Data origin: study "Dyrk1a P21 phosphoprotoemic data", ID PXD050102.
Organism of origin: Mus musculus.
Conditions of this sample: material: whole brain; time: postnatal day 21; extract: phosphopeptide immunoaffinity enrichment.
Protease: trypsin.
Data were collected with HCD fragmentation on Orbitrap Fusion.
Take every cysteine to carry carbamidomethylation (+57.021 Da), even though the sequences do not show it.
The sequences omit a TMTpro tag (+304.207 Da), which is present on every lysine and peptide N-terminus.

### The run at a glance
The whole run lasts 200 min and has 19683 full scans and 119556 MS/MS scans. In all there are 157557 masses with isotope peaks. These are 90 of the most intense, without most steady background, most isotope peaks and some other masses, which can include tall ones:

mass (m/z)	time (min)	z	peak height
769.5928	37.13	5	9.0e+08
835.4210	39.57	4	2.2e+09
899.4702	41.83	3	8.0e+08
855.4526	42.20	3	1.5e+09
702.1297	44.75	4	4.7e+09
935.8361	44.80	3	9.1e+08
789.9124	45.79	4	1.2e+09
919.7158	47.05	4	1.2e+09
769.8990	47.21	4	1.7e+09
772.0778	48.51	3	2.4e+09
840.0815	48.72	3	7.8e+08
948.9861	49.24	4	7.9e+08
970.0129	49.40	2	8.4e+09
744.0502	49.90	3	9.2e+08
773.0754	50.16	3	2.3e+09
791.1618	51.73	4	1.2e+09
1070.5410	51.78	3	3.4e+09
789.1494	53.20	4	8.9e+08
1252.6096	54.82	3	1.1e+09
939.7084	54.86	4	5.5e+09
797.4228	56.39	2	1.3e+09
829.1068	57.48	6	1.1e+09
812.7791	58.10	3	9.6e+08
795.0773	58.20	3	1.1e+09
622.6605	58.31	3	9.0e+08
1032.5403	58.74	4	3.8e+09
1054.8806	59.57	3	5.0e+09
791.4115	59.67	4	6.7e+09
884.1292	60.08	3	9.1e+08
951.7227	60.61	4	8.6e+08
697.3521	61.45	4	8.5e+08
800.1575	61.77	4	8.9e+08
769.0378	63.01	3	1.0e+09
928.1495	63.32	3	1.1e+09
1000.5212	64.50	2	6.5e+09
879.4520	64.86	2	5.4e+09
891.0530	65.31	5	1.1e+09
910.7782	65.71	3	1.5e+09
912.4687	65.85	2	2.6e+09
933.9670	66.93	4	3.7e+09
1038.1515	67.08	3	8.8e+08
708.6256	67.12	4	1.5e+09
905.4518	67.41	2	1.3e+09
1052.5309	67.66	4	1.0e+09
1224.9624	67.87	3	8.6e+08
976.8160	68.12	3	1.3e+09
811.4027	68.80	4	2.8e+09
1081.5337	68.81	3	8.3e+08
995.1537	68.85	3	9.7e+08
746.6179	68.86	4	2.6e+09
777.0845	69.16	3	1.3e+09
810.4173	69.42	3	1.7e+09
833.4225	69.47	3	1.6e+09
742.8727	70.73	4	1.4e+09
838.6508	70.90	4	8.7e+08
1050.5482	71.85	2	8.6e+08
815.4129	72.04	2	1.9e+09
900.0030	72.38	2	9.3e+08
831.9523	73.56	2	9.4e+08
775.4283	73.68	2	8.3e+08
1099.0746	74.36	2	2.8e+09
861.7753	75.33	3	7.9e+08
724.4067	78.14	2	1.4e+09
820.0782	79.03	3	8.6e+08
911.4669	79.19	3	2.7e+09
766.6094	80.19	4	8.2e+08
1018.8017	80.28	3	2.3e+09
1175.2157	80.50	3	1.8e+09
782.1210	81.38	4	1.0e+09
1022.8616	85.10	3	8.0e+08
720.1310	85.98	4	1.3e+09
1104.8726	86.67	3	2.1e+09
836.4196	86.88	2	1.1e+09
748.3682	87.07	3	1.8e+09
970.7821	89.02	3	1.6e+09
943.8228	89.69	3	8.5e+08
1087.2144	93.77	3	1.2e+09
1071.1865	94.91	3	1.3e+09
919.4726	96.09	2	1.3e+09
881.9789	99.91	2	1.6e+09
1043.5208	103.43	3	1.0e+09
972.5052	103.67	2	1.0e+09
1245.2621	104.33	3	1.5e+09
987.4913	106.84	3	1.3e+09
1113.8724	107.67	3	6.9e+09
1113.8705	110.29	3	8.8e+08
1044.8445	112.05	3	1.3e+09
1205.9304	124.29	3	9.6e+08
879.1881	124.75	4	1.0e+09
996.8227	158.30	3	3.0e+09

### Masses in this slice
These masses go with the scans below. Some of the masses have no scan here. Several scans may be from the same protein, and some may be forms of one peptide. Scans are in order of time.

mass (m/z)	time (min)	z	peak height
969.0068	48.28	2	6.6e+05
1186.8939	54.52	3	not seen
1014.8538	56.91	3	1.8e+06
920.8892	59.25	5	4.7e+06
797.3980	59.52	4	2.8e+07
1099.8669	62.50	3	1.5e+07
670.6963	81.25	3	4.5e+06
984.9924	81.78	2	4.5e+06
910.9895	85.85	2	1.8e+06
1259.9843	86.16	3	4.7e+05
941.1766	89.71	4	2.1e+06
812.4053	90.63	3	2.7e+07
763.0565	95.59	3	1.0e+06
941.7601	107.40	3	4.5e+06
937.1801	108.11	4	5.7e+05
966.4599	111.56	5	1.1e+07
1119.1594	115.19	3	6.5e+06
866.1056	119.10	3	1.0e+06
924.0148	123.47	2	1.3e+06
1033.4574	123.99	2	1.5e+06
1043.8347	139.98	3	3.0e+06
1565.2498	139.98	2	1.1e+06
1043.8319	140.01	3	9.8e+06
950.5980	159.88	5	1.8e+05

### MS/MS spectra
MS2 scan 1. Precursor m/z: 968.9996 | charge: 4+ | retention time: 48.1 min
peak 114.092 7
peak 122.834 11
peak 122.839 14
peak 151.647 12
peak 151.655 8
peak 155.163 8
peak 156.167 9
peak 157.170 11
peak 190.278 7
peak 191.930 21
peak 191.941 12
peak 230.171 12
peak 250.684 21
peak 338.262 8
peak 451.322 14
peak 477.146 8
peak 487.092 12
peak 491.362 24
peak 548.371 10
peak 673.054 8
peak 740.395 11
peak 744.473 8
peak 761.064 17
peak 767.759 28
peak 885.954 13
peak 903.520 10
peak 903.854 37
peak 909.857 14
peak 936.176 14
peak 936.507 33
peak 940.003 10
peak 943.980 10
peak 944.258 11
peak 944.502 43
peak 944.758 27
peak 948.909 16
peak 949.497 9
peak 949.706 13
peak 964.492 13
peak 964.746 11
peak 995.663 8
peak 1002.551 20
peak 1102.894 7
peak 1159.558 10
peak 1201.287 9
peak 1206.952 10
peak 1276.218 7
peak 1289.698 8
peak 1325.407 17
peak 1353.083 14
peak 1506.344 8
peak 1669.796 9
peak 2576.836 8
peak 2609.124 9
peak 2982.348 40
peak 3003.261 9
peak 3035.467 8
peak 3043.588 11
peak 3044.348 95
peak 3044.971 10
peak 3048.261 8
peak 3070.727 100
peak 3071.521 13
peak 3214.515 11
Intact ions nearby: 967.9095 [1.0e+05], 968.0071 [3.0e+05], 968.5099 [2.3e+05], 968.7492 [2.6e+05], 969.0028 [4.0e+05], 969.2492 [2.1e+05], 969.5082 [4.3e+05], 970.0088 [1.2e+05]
Peak identities: no ion series assigned
Call: no confident match

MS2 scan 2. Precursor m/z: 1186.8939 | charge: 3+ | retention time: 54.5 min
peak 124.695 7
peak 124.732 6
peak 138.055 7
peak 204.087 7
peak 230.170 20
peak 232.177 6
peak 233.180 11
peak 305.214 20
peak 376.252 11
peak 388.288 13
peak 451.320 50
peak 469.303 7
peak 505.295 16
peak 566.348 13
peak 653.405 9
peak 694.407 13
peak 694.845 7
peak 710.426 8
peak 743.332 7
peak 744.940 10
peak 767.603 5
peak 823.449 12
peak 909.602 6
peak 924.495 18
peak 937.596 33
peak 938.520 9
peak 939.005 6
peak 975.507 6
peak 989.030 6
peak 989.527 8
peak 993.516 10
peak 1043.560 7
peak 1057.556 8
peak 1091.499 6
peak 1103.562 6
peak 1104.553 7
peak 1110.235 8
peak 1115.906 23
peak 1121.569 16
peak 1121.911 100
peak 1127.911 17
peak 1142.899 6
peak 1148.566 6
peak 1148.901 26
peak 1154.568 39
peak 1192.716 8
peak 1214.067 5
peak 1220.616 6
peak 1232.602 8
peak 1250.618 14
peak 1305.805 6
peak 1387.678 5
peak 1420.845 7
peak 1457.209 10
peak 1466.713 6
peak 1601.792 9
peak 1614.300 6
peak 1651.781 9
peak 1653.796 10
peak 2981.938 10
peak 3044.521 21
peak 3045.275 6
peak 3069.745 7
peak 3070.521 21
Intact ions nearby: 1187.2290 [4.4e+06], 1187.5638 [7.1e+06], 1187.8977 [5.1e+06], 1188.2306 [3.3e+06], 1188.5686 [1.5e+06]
Peak identities: 451.320 (y1) | 376.252 (b1) | 1387.678 (b10) | 1601.792 (b12) | 1103.562 (b18^2) | 305.214 (cleaved tag)
Call: AM[+15.9949]THADPTELTLSGLEAFS[+79.9663]FDY[+79.9663]MVK, doubtful, 25% / AM[+15.9949]THADPTELTLS[+79.9663]GLEAFS[+79.9663]FDYMVK, doubtful, 10% / AM[+15.9949]THADPTELTLS[+79.9663]GLEAFSFDY[+79.9663]MVK, doubtful, 5% / anything else, tentative, 60%
From: Gamma-tubulin complex component 2 (Tubgcp2, Q921G8), if the peptide is right

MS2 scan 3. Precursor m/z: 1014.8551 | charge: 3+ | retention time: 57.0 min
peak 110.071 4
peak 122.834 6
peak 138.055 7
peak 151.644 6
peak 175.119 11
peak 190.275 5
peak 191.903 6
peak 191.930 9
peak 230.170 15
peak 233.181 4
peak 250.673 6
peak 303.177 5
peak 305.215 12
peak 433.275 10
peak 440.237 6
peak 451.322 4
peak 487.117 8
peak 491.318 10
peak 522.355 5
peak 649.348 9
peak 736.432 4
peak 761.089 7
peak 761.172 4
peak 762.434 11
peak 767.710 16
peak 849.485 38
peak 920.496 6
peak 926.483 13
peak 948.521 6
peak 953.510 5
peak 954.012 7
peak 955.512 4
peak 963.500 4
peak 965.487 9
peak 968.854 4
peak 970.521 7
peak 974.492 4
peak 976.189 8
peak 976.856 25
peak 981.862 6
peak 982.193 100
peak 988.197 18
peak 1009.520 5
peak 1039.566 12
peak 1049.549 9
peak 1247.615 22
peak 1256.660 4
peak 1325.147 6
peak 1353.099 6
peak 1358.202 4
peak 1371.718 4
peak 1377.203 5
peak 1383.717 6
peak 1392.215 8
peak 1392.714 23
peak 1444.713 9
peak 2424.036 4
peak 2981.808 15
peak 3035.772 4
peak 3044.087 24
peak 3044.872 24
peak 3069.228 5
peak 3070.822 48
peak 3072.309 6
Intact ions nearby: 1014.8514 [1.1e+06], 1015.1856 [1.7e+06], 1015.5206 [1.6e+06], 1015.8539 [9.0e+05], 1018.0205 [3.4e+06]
Peak identities: 175.119 (y1) | 303.177 (y2) | 440.237 (y3) | 926.483 (y8) | 1039.566 (y9) | 736.432 (y10^2) | 849.485 (y12^2) | 433.275 (b1) | 649.348 (b3) | 762.434 (b4) | 920.496 (b6) | 1049.549 (b7) | 948.521 (y14-H3PO4^2) | 1256.660 (y20-H3PO4^2) | 1247.615 (b9-H3PO4) | 953.510 (b12-H3PO4^2) | 982.193 (parent-H3PO4^3) | 110.071 (immonium H) | 305.215 (cleaved tag) | 954.012 (b12-H3PO4^2 13C)
Call: QSELSAEES[+79.9663]PEKLGTSQLHQR, confident, 99%
From: Coiled-coil domain-containing protein 93 (Ccdc93, Q7TQK5)

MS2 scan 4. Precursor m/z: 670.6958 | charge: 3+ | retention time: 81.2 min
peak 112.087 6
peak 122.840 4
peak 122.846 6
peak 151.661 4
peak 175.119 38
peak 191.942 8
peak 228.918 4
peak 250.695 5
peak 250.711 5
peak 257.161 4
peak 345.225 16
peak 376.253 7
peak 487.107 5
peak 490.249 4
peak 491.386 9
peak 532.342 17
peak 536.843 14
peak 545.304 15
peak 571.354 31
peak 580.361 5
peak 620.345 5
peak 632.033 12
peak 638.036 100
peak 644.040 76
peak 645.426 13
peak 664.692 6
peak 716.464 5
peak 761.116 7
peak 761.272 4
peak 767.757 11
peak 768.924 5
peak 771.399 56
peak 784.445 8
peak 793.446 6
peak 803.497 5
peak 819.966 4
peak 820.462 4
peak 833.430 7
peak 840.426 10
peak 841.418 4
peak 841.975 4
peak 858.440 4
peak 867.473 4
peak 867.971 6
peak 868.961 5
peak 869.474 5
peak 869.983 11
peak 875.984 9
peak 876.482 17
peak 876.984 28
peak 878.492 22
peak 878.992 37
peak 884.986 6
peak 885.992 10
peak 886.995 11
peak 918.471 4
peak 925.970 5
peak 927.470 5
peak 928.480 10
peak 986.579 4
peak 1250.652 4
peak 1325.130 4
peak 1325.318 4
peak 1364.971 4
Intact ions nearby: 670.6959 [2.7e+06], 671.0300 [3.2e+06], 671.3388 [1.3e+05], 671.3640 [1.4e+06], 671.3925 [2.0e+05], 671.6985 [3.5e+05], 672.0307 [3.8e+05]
Peak identities: 175.119 (y1) | 345.225 (y3) | 545.304 (y5) | 771.399 (y7) | 376.253 (b1) | 532.342 (b3) | 645.426 (b4) | 716.464 (b5) | 803.497 (b6) | 536.843 (b8^2) | 620.345 (b9^2) | 833.430 (b13^2) | 257.161 (y2-NH3) | 840.426 (y8-H3PO4) | 768.924 (y15-H3PO4^2) | 571.354 (b9-H3PO4^2) | 784.445 (b13-H3PO4^2) | 819.966 (b14-H3PO4^2) | 638.036 (parent-H3PO4^3) | 664.692 (parent-H2O^3) | 112.087 (immonium R-NH3) | 820.462 (b14-H3PO4^2 13C)
Call: AGVLASLRS[+79.9663]PEAEAVR, confident, 99%
From: Spectrin beta chain (Sptbn4, Q8VIE5)

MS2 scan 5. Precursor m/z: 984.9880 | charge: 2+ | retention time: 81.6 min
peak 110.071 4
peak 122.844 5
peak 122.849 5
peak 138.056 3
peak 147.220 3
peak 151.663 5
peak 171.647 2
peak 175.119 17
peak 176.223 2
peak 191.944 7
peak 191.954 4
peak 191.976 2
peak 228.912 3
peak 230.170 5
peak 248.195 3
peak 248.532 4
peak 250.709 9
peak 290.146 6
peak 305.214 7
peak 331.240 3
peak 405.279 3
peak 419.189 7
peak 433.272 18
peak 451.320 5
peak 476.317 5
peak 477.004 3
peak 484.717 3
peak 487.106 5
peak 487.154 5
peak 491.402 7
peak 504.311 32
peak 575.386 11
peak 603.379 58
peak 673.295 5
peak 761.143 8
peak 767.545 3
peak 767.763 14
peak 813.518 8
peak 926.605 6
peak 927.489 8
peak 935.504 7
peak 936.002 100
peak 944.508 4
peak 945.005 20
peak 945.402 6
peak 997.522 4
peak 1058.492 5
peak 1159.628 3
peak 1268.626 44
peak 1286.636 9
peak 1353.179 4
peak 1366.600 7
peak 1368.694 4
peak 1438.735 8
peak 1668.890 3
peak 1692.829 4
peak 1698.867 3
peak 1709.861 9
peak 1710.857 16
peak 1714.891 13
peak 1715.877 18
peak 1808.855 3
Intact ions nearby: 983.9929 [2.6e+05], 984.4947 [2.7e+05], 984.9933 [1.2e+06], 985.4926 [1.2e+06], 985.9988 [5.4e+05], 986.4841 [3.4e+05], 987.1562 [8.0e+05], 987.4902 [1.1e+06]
Peak identities: 175.119 (y1) | 290.146 (y2) | 419.189 (y3) | 1366.600 (y12) | 433.272 (b1) | 504.311 (b2) | 603.379 (b3) | 813.518 (b5) | 926.605 (b6) | 673.295 (y6-H3PO4) | 945.402 (y9-H3PO4) | 1058.492 (y10-H3PO4) | 1268.626 (y12-H3PO4) | 1438.735 (y14-H3PO4) | 405.279 (a1) | 476.317 (a2) | 575.386 (a3) | 936.002 (parent-H3PO4^2) | 305.214 (cleaved tag)
Call: QAVPLIGSQANS[+79.9663]EDR, fairly confident, 85% / QAVPLIGS[+79.9663]QANSEDR, doubtful, 15%
From: Cyclin-dependent kinase inhibitor 1B (Cdkn1b, P46414)

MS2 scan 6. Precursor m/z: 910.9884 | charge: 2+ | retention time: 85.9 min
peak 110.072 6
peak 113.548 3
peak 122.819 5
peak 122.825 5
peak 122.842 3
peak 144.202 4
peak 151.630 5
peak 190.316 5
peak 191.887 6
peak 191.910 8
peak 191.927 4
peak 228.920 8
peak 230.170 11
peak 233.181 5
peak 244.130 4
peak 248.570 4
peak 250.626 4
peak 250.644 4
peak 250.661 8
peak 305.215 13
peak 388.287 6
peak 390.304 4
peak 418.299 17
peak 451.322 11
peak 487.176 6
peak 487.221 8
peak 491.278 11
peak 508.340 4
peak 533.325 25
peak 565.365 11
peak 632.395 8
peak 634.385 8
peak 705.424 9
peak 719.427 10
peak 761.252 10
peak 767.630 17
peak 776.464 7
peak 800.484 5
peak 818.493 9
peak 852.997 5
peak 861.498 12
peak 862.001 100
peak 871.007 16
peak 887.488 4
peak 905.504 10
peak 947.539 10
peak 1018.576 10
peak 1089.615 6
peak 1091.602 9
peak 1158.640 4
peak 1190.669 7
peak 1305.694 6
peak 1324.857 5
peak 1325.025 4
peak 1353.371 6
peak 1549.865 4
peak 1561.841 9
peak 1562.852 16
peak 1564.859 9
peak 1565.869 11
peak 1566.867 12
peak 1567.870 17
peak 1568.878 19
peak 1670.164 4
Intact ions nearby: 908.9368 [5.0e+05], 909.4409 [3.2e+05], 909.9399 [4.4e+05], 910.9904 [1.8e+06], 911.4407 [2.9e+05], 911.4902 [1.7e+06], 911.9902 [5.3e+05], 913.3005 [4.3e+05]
Peak identities: 451.322 (y1) | 508.340 (y2) | 565.365 (y3) | 418.299 (b1) | 533.325 (b2) | 632.395 (b3) | 719.427 (b4) | 818.493 (b5) | 947.539 (b6) | 1018.576 (b7) | 1089.615 (b8) | 634.385 (y4-H3PO4) | 705.424 (y5-H3PO4) | 776.464 (y6-H3PO4) | 905.504 (y7-H3PO4) | 1091.602 (y9-H3PO4) | 1190.669 (y10-H3PO4) | 1305.694 (y11-H3PO4) | 800.484 (b5-H2O) | 1158.640 (b9-H3PO4) | 390.304 (a1) | 862.001 (parent-H3PO4^2) | 305.215 (cleaved tag)
Call: IDVSVEAAS[+79.9663]GGK, confident, 99%
From: Dihydrolipoyl dehydrogenase, mitochondrial (Dld, O08749)

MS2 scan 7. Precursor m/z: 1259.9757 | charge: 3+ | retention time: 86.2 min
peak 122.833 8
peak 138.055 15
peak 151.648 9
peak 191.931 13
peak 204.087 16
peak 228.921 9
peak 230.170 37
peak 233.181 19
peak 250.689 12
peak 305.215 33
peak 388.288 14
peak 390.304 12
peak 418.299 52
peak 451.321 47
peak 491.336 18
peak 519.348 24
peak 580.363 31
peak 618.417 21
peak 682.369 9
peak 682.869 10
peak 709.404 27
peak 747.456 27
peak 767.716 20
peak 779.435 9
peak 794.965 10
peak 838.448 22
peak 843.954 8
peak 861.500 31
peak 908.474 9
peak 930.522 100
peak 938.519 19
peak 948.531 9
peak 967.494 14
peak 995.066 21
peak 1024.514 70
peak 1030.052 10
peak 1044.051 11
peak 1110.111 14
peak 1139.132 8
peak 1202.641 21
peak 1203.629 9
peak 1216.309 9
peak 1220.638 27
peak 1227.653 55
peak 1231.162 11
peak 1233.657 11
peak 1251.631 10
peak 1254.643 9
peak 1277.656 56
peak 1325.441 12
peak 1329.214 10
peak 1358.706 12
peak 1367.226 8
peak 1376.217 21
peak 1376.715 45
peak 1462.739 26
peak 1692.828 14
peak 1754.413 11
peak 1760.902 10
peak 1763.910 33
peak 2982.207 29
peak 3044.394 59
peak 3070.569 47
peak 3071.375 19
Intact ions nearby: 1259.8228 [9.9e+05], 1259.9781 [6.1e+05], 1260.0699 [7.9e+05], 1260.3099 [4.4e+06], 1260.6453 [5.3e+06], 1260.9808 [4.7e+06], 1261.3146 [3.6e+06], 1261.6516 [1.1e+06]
Peak identities: 451.321 (y1) | 580.363 (y2) | 709.404 (y3) | 838.448 (y4) | 967.494 (y5) | 1024.514 (y6) | 1220.638 (y8) | 1277.656 (y9) | 1462.739 (y11) | 1692.828 (y13) | 418.299 (b1) | 519.348 (b2) | 618.417 (b3) | 747.456 (b4) | 861.500 (b5) | 779.435 (b8^2) | 930.522 (b6-H3PO4) | 390.304 (a1) | 305.215 (cleaved tag)
Call: LTVENS[+79.9663]PKQETGITEGQGPVGEEEEK, fairly confident, 85% / LTVENSPKQET[+79.9663]GITEGQGPVGEEEEK, doubtful, 5%
From: Density-regulated protein (Denr, Q9CQJ6)

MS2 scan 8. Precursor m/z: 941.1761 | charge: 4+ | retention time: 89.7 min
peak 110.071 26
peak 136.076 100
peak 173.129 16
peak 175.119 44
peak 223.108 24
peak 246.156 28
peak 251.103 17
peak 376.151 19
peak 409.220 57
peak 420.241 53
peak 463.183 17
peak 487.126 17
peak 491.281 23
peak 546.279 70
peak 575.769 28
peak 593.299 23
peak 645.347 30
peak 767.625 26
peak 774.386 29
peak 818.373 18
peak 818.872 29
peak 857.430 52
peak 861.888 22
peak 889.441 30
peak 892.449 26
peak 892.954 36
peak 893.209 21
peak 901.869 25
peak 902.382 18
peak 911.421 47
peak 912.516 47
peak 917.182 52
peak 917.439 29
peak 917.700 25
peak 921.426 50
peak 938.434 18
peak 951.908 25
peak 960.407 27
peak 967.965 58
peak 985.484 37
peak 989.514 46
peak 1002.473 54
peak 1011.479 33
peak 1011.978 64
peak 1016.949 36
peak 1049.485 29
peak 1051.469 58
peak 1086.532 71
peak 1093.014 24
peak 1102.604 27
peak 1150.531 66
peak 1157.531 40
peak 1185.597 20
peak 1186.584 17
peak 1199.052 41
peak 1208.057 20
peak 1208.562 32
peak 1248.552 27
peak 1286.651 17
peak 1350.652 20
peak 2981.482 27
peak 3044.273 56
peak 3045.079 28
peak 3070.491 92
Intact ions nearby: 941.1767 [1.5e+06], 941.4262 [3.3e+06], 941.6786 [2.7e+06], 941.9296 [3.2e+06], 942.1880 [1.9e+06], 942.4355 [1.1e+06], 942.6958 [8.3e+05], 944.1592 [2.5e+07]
Peak identities: 175.119 (y1) | 246.156 (y2) | 409.220 (y3) | 546.279 (y4) | 645.347 (y5) | 774.386 (y6) | 921.426 (y7) | 1049.485 (y8) | 1150.531 (y9) | 575.769 (y9^2) | 1350.652 (y11) | 420.241 (b1) | 960.407 (b15^2) | 1016.949 (b16^2) | 857.430 (y7-CH4SO) | 985.484 (y8-CH4SO) | 1086.532 (y9-CH4SO) | 1185.597 (y10-CH4SO) | 1286.651 (y11-CH4SO) | 818.373 (b13-H3PO4^2) | 861.888 (b14-H3PO4^2) | 901.869 (b14-H2O^2) | 911.421 (b15-H3PO4^2) | 967.965 (b16-H3PO4^2) | 1011.479 (b17-H3PO4^2) | 1051.469 (b17-H2O^2) | 1093.014 (b18-H3PO4^2) | 1157.531 (b19-H3PO4^2) | 1208.057 (b20-H3PO4^2) | 223.108 (internal SY-CO) | 251.103 (internal SY) | 376.151 (internal M[+15.9949]EV) | 110.071 (immonium H) | 136.076 (immonium Y) | 818.872 (b13-H3PO4^2 13C) | 1011.978 (b17-H3PO4^2 13C) | 1208.562 (b20-H3PO4^2 13C)
Call: DWGS[+79.9663]SSGSQGREDSVLSYETVTQM[+15.9949]EVHYAR, leaning, 65% / DWGSS[+79.9663]SGSQGREDSVLSYETVTQM[+15.9949]EVHYAR, doubtful, 20% / DWGSSS[+79.9663]GSQGREDSVLSYETVTQM[+15.9949]EVHYAR, doubtful, 5%
From: Disks large homolog 4 (Dlg4, Q62108)

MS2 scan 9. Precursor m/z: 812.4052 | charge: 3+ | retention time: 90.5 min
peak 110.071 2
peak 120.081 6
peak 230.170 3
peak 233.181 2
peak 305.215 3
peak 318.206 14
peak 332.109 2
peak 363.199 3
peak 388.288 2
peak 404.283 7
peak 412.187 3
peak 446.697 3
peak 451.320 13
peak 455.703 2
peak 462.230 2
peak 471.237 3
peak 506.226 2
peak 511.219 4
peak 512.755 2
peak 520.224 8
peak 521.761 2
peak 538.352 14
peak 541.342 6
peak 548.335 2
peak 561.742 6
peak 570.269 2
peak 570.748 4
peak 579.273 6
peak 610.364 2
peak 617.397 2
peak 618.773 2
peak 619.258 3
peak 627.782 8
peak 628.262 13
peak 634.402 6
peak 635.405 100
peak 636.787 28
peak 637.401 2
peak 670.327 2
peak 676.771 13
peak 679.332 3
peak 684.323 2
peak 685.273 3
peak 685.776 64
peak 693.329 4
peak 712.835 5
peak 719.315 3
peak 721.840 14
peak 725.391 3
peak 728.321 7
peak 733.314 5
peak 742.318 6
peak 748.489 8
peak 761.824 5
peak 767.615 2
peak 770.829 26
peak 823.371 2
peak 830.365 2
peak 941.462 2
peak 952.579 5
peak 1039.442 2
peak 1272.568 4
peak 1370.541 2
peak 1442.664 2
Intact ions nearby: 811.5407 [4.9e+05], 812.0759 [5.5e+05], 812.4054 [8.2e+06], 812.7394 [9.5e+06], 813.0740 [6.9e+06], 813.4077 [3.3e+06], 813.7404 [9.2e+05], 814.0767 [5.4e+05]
Peak identities: 451.320 (y1) | 538.352 (y2) | 635.405 (y3) | 318.206 (y3^2) | 748.489 (y4) | 952.579 (y6) | 404.283 (b1) | 541.342 (b2) | 823.371 (b4) | 412.187 (b4^2) | 455.703 (b5^2) | 1039.442 (b6) | 520.224 (b6^2) | 570.748 (b7^2) | 628.262 (b8^2) | 1370.541 (b9) | 685.776 (b9^2) | 742.318 (b10^2) | 770.829 (b11^2) | 617.397 (y3-H2O) | 610.364 (b3-H3PO4) | 725.391 (b4-H3PO4) | 363.199 (b4-H3PO4^2) | 446.697 (b5-H2O^2) | 941.462 (b6-H3PO4) | 471.237 (b6-H3PO4^2) | 511.219 (b6-H2O^2) | 521.761 (b7-H3PO4^2) | 561.742 (b7-H2O^2) | 579.273 (b8-H3PO4^2) | 619.258 (b8-H2O^2) | 1272.568 (b9-H3PO4) | 636.787 (b9-H3PO4^2) | 676.771 (b9-H2O^2) | 693.329 (b10-H3PO4^2) | 733.314 (b10-H2O^2) | 1442.664 (b11-H3PO4) | 721.840 (b11-H3PO4^2) | 761.824 (b11-H2O^2) | 332.109 (internal DSE) | 110.071 (immonium H) | 120.081 (immonium F) | 305.215 (cleaved tag)
Call: VHS[+79.9663]DSETDDIGFIPSK, confident, 99%
From: Disks large homolog 4 (Dlg4, Q62108)

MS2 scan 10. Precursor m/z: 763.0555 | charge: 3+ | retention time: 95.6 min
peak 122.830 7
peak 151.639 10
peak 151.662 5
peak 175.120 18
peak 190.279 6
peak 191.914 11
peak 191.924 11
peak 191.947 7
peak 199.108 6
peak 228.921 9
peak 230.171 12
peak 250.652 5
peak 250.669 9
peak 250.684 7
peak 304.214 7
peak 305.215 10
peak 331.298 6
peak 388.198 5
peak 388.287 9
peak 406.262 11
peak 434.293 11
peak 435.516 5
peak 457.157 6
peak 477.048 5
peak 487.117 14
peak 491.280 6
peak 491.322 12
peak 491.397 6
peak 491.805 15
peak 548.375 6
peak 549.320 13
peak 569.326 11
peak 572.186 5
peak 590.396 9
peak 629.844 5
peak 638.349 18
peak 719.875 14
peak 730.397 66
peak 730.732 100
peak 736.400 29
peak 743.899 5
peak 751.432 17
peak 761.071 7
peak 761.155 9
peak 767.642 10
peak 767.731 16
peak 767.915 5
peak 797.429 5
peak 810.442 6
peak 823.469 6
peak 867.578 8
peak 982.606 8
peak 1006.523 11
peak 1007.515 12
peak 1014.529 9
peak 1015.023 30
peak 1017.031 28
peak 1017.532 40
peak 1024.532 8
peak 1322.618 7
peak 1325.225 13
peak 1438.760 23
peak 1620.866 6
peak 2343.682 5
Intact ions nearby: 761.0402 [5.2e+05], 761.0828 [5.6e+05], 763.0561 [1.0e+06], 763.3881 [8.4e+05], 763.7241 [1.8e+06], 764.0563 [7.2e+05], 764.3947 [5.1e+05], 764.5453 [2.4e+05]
Peak identities: 175.120 (y1) | 304.214 (y2^2) | 867.578 (y4) | 434.293 (y4^2) | 982.606 (y5) | 491.805 (y5^2) | 549.320 (y6^2) | 1438.760 (y9) | 719.875 (y9^2) | 406.262 (b1) | 569.326 (b2) | 590.396 (y2-NH3) | 767.915 (y10-NH3^2) | 1620.866 (y11-H3PO4) | 638.349 (b3-H3PO4) | 751.432 (b4-H3PO4) | 1322.618 (b9-H3PO4) | 730.397 (parent-H3PO4^3) | 457.157 (internal PEDD) | 572.186 (internal PEDDD) | 305.215 (cleaved tag) | 730.732 (parent-H3PO4^3 13C)
Call: TYS[+79.9663]LPEDDDFIKR, confident, 99%
From: Coiled-coil domain-containing protein 93 (Ccdc93, Q7TQK5)

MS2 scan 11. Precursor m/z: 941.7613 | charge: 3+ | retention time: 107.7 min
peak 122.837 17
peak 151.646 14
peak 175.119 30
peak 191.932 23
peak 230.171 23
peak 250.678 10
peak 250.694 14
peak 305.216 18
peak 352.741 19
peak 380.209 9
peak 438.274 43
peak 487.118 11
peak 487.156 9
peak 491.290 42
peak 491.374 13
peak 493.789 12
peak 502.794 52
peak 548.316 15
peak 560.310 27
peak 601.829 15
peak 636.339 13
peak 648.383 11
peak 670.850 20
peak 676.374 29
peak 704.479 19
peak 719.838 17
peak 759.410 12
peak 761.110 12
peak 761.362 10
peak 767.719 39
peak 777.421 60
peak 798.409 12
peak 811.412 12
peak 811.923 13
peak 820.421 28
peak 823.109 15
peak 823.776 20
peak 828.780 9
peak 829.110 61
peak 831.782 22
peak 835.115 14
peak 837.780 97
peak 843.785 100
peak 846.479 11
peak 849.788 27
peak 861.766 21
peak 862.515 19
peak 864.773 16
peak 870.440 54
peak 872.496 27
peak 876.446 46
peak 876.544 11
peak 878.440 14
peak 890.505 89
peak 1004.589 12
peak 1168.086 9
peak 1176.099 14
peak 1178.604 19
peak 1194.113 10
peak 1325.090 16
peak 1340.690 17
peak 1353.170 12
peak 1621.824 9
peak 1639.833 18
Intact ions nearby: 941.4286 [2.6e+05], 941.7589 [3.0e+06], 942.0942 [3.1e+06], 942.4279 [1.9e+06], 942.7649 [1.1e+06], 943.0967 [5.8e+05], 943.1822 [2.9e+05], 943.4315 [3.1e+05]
Peak identities: 175.119 (y1) | 704.479 (y3) | 352.741 (y3^2) | 438.274 (y5^2) | 1004.589 (y6) | 502.794 (y6^2) | 560.310 (y7^2) | 491.290 (b1) | 548.316 (b2) | 676.374 (b3) | 777.421 (b4) | 890.505 (b5) | 1325.090 (b17^2) | 493.789 (y6-H2O^2) | 601.829 (y8-H3PO4^2) | 759.410 (b4-H2O) | 872.496 (b5-H2O) | 648.383 (a3) | 862.515 (a5) | 305.216 (cleaved tag)
Call: WGQTLPTTS[+79.9663]S[+79.9663]T[+79.9663]DEGNPKR, doubtful, 30% / WGQTLPTT[+79.9663]SS[+79.9663]T[+79.9663]DEGNPKR, doubtful, 15% / WGQTLPT[+79.9663]TSS[+79.9663]T[+79.9663]DEGNPKR, doubtful, 10% / WGQTLPTT[+79.9663]S[+79.9663]ST[+79.9663]DEGNPKR, doubtful, 10% / anything else, doubtful, 35%
From: Spectrin beta chain (Sptbn4, Q8VIE5), if the peptide is right

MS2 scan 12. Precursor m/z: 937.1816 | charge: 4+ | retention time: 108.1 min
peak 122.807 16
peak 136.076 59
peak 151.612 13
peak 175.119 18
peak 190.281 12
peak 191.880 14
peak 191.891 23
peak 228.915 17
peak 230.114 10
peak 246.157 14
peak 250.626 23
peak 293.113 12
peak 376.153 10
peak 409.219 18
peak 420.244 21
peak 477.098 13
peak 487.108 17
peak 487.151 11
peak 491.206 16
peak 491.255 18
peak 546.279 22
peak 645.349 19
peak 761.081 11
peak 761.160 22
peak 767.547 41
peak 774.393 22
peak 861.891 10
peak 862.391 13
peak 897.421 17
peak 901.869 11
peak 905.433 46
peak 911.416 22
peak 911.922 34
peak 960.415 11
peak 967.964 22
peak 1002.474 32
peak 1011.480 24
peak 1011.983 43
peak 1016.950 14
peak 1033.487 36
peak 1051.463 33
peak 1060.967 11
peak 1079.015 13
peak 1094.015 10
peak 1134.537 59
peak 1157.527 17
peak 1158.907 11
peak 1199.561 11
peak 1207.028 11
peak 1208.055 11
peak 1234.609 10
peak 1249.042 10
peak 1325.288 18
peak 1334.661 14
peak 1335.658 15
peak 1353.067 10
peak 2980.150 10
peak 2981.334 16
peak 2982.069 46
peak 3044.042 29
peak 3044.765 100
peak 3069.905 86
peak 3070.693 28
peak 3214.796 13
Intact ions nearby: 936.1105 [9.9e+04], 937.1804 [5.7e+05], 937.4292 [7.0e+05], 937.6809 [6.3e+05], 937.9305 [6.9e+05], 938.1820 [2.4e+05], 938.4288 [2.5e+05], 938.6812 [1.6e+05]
Peak identities: 175.119 (y1) | 246.157 (y2) | 409.219 (y3) | 546.279 (y4) | 645.349 (y5) | 774.393 (y6) | 905.433 (y7) | 1033.487 (y8) | 1134.537 (y9) | 1334.661 (y11) | 420.244 (b1) | 960.415 (b15^2) | 1016.950 (b16^2) | 861.891 (b14-H3PO4^2) | 901.869 (b14-H2O^2) | 911.416 (b15-H3PO4^2) | 967.964 (b16-H3PO4^2) | 1011.480 (b17-H3PO4^2) | 1051.463 (b17-H2O^2) | 1157.527 (b19-H3PO4^2) | 1208.055 (b20-H3PO4^2) | 136.076 (immonium Y) | 862.391 (b14-H3PO4^2 13C) | 911.922 (b15-H3PO4^2 13C) | 1011.983 (b17-H3PO4^2 13C) | 1335.658 (y11 13C)
Call: DWGS[+79.9663]SSGSQGREDSVLSYETVTQMEVHYAR, tentative, 60% / DWGSS[+79.9663]SGSQGREDSVLSYETVTQMEVHYAR, doubtful, 20% / DWGSSS[+79.9663]GSQGREDSVLSYETVTQMEVHYAR, doubtful, 10%
From: Disks large homolog 4 (Dlg4, Q62108)

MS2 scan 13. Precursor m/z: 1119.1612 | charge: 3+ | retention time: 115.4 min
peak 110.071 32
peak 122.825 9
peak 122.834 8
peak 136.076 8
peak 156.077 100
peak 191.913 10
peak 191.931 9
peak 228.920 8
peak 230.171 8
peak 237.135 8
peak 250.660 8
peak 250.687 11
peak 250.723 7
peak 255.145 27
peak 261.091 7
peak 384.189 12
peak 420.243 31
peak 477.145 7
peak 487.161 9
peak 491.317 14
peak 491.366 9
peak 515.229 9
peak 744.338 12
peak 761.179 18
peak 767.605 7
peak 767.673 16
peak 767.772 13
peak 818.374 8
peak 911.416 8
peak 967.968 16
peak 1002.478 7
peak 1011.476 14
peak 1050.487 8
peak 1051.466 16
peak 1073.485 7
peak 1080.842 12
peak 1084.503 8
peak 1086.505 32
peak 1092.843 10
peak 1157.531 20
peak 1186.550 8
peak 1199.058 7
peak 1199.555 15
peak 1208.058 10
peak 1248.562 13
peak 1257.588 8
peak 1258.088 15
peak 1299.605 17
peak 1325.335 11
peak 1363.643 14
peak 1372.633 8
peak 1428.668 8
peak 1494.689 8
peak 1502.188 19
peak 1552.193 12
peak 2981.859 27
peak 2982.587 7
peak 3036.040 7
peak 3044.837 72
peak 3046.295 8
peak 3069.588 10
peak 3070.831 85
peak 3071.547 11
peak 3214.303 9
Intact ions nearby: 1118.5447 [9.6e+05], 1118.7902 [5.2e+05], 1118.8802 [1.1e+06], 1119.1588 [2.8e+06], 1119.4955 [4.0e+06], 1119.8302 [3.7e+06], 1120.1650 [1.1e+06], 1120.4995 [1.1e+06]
Peak identities: 156.077 (y1) | 255.145 (y2) | 384.189 (y3) | 515.229 (y4) | 744.338 (y6) | 1073.485 (y9) | 420.243 (b1) | 237.135 (y2-H2O) | 1050.487 (b8-H3PO4) | 818.374 (b13-H3PO4^2) | 911.416 (b15-H3PO4^2) | 967.968 (b16-H3PO4^2) | 1011.476 (b17-H3PO4^2) | 1051.466 (b17-H2O^2) | 1157.531 (b19-H3PO4^2) | 1208.058 (b20-H3PO4^2) | 1257.588 (b21-H3PO4^2) | 1502.188 (b25-H3PO4^2) | 1086.505 (parent-H3PO4^3) | 110.071 (immonium H) | 136.076 (immonium Y) | 1258.088 (b21-H3PO4^2 13C)
Call: DWGS[+79.9663]SSGSQGREDSVLSYETVTQMEVH, tentative, 40% / DWGSS[+79.9663]SGSQGREDSVLSYETVTQMEVH, doubtful, 30% / DWGSSS[+79.9663]GSQGREDSVLSYETVTQMEVH, doubtful, 20% / DWGSSSGS[+79.9663]QGREDSVLSYETVTQMEVH, doubtful, 10%
From: Disks large homolog 4 (Dlg4, Q62108)

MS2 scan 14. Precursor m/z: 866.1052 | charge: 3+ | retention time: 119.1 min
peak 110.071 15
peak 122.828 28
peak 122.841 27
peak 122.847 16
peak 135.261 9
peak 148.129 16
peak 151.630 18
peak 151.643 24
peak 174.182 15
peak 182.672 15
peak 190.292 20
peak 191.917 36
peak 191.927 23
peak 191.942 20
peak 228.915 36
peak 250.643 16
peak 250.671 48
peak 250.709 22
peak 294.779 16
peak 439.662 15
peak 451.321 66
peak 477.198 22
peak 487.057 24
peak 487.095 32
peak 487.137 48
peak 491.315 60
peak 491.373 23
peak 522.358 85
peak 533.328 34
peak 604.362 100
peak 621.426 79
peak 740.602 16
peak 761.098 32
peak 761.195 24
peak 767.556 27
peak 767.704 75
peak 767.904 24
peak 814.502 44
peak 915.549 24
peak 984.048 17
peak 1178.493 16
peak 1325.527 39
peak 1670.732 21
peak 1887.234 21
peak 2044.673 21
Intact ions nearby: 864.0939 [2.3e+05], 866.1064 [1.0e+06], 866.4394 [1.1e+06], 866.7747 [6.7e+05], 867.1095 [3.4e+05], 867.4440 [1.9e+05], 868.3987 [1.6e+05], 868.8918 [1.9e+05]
Peak identities: 451.321 (y1) | 522.358 (y2) | 621.426 (y3) | 533.328 (b2) | 604.362 (b3) | 814.502 (b5) | 915.549 (b6)
Call: EVAPLTNFS[+79.9663]DSDDTVVAK, doubtful, 35% / EVAPLTNFSDS[+79.9663]DDTVVAK, doubtful, 35% / EVAPLTNFSDSDDT[+79.9663]VVAK, doubtful, 15% / anything else, doubtful, 15%
From: G patch domain-containing protein 2-like (Gpatch2l, Q6PE65)

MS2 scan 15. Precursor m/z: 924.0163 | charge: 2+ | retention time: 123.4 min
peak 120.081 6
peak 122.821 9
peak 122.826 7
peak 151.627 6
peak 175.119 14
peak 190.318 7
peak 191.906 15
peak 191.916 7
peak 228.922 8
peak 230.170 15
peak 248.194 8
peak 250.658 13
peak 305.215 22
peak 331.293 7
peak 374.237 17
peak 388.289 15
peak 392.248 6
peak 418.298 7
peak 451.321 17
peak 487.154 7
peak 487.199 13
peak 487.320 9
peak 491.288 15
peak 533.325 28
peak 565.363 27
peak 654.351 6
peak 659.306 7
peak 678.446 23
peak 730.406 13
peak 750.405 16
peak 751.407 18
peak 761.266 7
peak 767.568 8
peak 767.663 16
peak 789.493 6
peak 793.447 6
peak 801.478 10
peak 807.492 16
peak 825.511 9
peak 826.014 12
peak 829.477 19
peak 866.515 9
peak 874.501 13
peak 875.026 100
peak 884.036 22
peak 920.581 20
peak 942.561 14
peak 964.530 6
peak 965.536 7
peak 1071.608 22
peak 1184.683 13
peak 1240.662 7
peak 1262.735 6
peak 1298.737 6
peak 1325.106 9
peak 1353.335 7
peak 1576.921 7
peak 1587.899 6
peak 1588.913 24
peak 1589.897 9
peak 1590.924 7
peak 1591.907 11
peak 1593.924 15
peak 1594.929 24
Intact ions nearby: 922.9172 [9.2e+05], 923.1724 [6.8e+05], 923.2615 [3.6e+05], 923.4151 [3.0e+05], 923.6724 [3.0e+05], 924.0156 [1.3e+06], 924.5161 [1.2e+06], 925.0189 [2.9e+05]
Peak identities: 451.321 (y1) | 565.363 (y2) | 678.446 (y3) | 807.492 (y4) | 920.581 (y5) | 1262.735 (y8) | 789.493 (y4-H2O) | 487.320 (b2-H3PO4) | 730.406 (b4-H3PO4) | 829.477 (b5-H3PO4) | 942.561 (b6-H3PO4) | 1071.608 (b7-H3PO4) | 1184.683 (b8-H3PO4) | 1298.737 (b9-H3PO4) | 875.026 (parent-H3PO4^2) | 305.215 (cleaved tag)
Call: S[+79.9663]LENVLEINK, confident, 99%
From: Disks large homolog 4 (Dlg4, Q62108)

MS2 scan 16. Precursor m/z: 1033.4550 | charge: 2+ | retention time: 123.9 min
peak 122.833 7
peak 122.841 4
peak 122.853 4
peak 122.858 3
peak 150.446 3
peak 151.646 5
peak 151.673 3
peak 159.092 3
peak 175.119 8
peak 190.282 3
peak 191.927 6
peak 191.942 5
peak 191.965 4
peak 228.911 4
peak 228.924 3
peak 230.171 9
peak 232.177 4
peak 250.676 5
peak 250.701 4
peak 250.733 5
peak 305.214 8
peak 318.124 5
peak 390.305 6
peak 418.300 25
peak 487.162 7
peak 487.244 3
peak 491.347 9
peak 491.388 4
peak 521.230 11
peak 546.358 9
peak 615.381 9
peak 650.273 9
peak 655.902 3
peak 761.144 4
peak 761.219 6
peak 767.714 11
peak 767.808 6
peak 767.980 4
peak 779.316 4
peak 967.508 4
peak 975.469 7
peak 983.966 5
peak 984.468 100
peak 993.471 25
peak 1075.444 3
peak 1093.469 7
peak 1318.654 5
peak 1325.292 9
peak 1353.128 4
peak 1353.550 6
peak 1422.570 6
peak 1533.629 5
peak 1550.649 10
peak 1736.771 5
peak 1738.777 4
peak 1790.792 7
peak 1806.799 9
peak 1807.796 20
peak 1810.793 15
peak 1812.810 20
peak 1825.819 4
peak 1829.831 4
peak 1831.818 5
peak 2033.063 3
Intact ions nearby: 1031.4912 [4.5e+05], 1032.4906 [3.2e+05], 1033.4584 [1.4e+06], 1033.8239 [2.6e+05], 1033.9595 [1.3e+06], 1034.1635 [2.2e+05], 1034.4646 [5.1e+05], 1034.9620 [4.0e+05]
Peak identities: 175.119 (y1) | 521.230 (y3) | 650.273 (y4) | 779.316 (y5) | 1093.469 (y8) | 1353.550 (y10) | 418.300 (b1) | 546.358 (b2) | 318.124 (y2-NH3) | 1422.570 (y11-H3PO4) | 1550.649 (y12-H3PO4) | 615.381 (b3-H3PO4) | 390.305 (a1) | 984.468 (parent-H3PO4^2) | 159.092 (immonium W) | 305.214 (cleaved tag)
Call: LQS[+79.9663]MESQVEEWCR, confident, 99%
From: Spectrin beta chain (Sptbn4, Q8VIE5)

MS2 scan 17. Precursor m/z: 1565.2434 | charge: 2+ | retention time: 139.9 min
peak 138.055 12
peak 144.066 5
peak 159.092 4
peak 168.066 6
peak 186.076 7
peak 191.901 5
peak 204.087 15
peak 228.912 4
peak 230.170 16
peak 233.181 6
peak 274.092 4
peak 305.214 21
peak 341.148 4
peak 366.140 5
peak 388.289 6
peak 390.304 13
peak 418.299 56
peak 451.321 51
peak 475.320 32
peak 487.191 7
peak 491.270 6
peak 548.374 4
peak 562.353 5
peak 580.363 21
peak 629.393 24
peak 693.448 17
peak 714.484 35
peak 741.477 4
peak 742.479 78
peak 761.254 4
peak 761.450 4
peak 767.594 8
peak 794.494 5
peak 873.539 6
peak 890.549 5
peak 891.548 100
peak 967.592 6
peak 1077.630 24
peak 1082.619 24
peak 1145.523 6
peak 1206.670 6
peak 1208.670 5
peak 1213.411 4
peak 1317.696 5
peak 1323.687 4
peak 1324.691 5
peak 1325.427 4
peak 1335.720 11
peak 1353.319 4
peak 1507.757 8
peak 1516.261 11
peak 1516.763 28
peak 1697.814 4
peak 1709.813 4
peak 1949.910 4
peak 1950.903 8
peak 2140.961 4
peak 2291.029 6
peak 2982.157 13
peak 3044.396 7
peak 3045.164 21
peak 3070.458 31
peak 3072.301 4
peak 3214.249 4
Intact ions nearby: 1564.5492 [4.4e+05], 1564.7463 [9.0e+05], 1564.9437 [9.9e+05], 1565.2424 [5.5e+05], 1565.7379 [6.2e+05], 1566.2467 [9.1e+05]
Peak identities: 451.321 (y1) | 580.363 (y2) | 693.448 (y3) | 794.494 (y4) | 891.548 (y5) | 1077.630 (y6) | 1206.670 (y7) | 1335.720 (y8) | 418.299 (b1) | 475.320 (b2) | 629.393 (b4) | 742.479 (b5) | 967.592 (b7) | 1082.619 (b8) | 562.353 (y2-H2O) | 873.539 (y5-H2O) | 1317.696 (y8-H2O) | 1949.910 (y14-H3PO4) | 1145.523 (y17-H3PO4^2) | 1208.670 (b10-H3PO4) | 1323.687 (b11-H3PO4) | 2140.961 (b17-H3PO4) | 390.304 (a1) | 714.484 (a5) | 1516.261 (parent-H3PO4^2) | 341.148 (internal PQD) | 159.092 (immonium W) | 305.214 (cleaved tag) | 1324.691 (b11-H3PO4 13C) | 1516.763 (parent-H3PO4^2 13C) | 1950.903 (y14-H3PO4 13C)
Call: LGPGLPQDGS[+79.9663]DEEDEEWPTLEK, confident, 99%
From: Bystin (Bysl, O54825)

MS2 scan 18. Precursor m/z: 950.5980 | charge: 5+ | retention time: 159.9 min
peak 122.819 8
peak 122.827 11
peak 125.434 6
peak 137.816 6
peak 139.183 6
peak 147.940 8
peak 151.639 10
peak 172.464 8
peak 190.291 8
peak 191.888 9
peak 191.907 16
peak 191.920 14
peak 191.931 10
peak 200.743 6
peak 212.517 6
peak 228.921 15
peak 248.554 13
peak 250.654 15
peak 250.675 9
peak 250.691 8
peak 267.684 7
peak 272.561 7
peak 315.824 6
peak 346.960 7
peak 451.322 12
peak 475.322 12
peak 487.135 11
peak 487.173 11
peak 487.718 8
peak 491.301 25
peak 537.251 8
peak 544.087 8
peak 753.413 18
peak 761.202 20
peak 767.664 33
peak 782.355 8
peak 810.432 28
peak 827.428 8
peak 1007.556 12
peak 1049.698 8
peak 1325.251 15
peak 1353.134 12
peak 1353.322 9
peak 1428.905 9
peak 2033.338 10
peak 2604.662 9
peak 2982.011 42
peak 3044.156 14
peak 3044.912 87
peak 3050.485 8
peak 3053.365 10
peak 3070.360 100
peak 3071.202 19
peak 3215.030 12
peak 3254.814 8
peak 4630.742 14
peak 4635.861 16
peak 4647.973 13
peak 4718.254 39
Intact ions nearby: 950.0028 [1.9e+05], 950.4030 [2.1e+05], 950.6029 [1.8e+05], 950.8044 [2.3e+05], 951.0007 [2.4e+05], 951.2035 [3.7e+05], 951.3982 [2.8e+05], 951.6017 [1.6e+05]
Peak identities: no ion series assigned
Call: unidentified

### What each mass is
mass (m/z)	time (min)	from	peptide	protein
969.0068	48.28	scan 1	unknown	-
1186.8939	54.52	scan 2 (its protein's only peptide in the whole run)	AM[+15.9949]THADPTELTLSGLEAFS[+79.9663]FDY[+79.9663]MVK (only a guess)	Tubgcp2, if the peptide is right (rests on one peptide)
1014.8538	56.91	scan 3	QSELSAEES[+79.9663]PEKLGTSQLHQR	Ccdc93
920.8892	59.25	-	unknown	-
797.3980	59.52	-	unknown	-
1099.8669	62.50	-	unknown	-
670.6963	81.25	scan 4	AGVLASLRS[+79.9663]PEAEAVR	Sptbn4
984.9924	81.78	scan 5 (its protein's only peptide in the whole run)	QAVPLIGSQANS[+79.9663]EDR (site uncertain)	Cdkn1b (rests on one peptide)
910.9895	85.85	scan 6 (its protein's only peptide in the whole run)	IDVSVEAAS[+79.9663]GGK	Dld (rests on one peptide)
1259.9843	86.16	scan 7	LTVENS[+79.9663]PKQETGITEGQGPVGEEEEK (site uncertain)	Denr
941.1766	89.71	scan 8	DWGS[+79.9663]SSGSQGREDSVLSYETVTQM[+15.9949]EVHYAR (site uncertain)	Dlg4
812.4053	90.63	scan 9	VHS[+79.9663]DSETDDIGFIPSK	Dlg4
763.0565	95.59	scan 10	TYS[+79.9663]LPEDDDFIKR	Ccdc93
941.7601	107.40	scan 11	WGQTLPTTS[+79.9663]S[+79.9663]T[+79.9663]DEGNPKR (only a guess)	Sptbn4, if the peptide is right
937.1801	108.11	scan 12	DWGS[+79.9663]SSGSQGREDSVLSYETVTQMEVHYAR (site uncertain)	Dlg4
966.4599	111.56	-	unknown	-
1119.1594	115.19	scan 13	DWGS[+79.9663]SSGSQGREDSVLSYETVTQMEVH (site uncertain)	Dlg4
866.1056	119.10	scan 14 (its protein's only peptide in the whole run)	EVAPLTNFS[+79.9663]DSDDTVVAK (site uncertain)	Gpatch2l (rests on one peptide)
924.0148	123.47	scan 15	S[+79.9663]LENVLEINK	Dlg4
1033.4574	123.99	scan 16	LQS[+79.9663]MESQVEEWCR	Sptbn4
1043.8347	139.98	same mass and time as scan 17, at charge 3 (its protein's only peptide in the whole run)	LGPGLPQDGS[+79.9663]DEEDEEWPTLEK	Bysl (rests on one peptide)
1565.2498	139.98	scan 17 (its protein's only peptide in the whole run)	LGPGLPQDGS[+79.9663]DEEDEEWPTLEK	Bysl (rests on one peptide)
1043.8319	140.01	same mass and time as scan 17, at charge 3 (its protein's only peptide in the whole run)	LGPGLPQDGS[+79.9663]DEEDEEWPTLEK	Bysl (rests on one peptide)
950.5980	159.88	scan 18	unknown	-

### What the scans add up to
- Scans 3 and 10: 2 peptides of Coiled-coil domain-containing protein 93 (Ccdc93, Q7TQK5). These scans cover residues 149-161 and 297-317 of its 629 residues.
- Scans 4 and 16: 2 peptides of Spectrin beta chain (Sptbn4, Q8VIE5). These scans cover residues 1448-1460 and 1574-1589 of its 2561 residues. Scan 11 may belong here too.
- Scans 8, 9, 12, 13 and 15: 4 peptides of Disks large homolog 4 (Dlg4, Q62108). These scans cover residues 476-491, 506-535 and 654-663 of its 724 residues.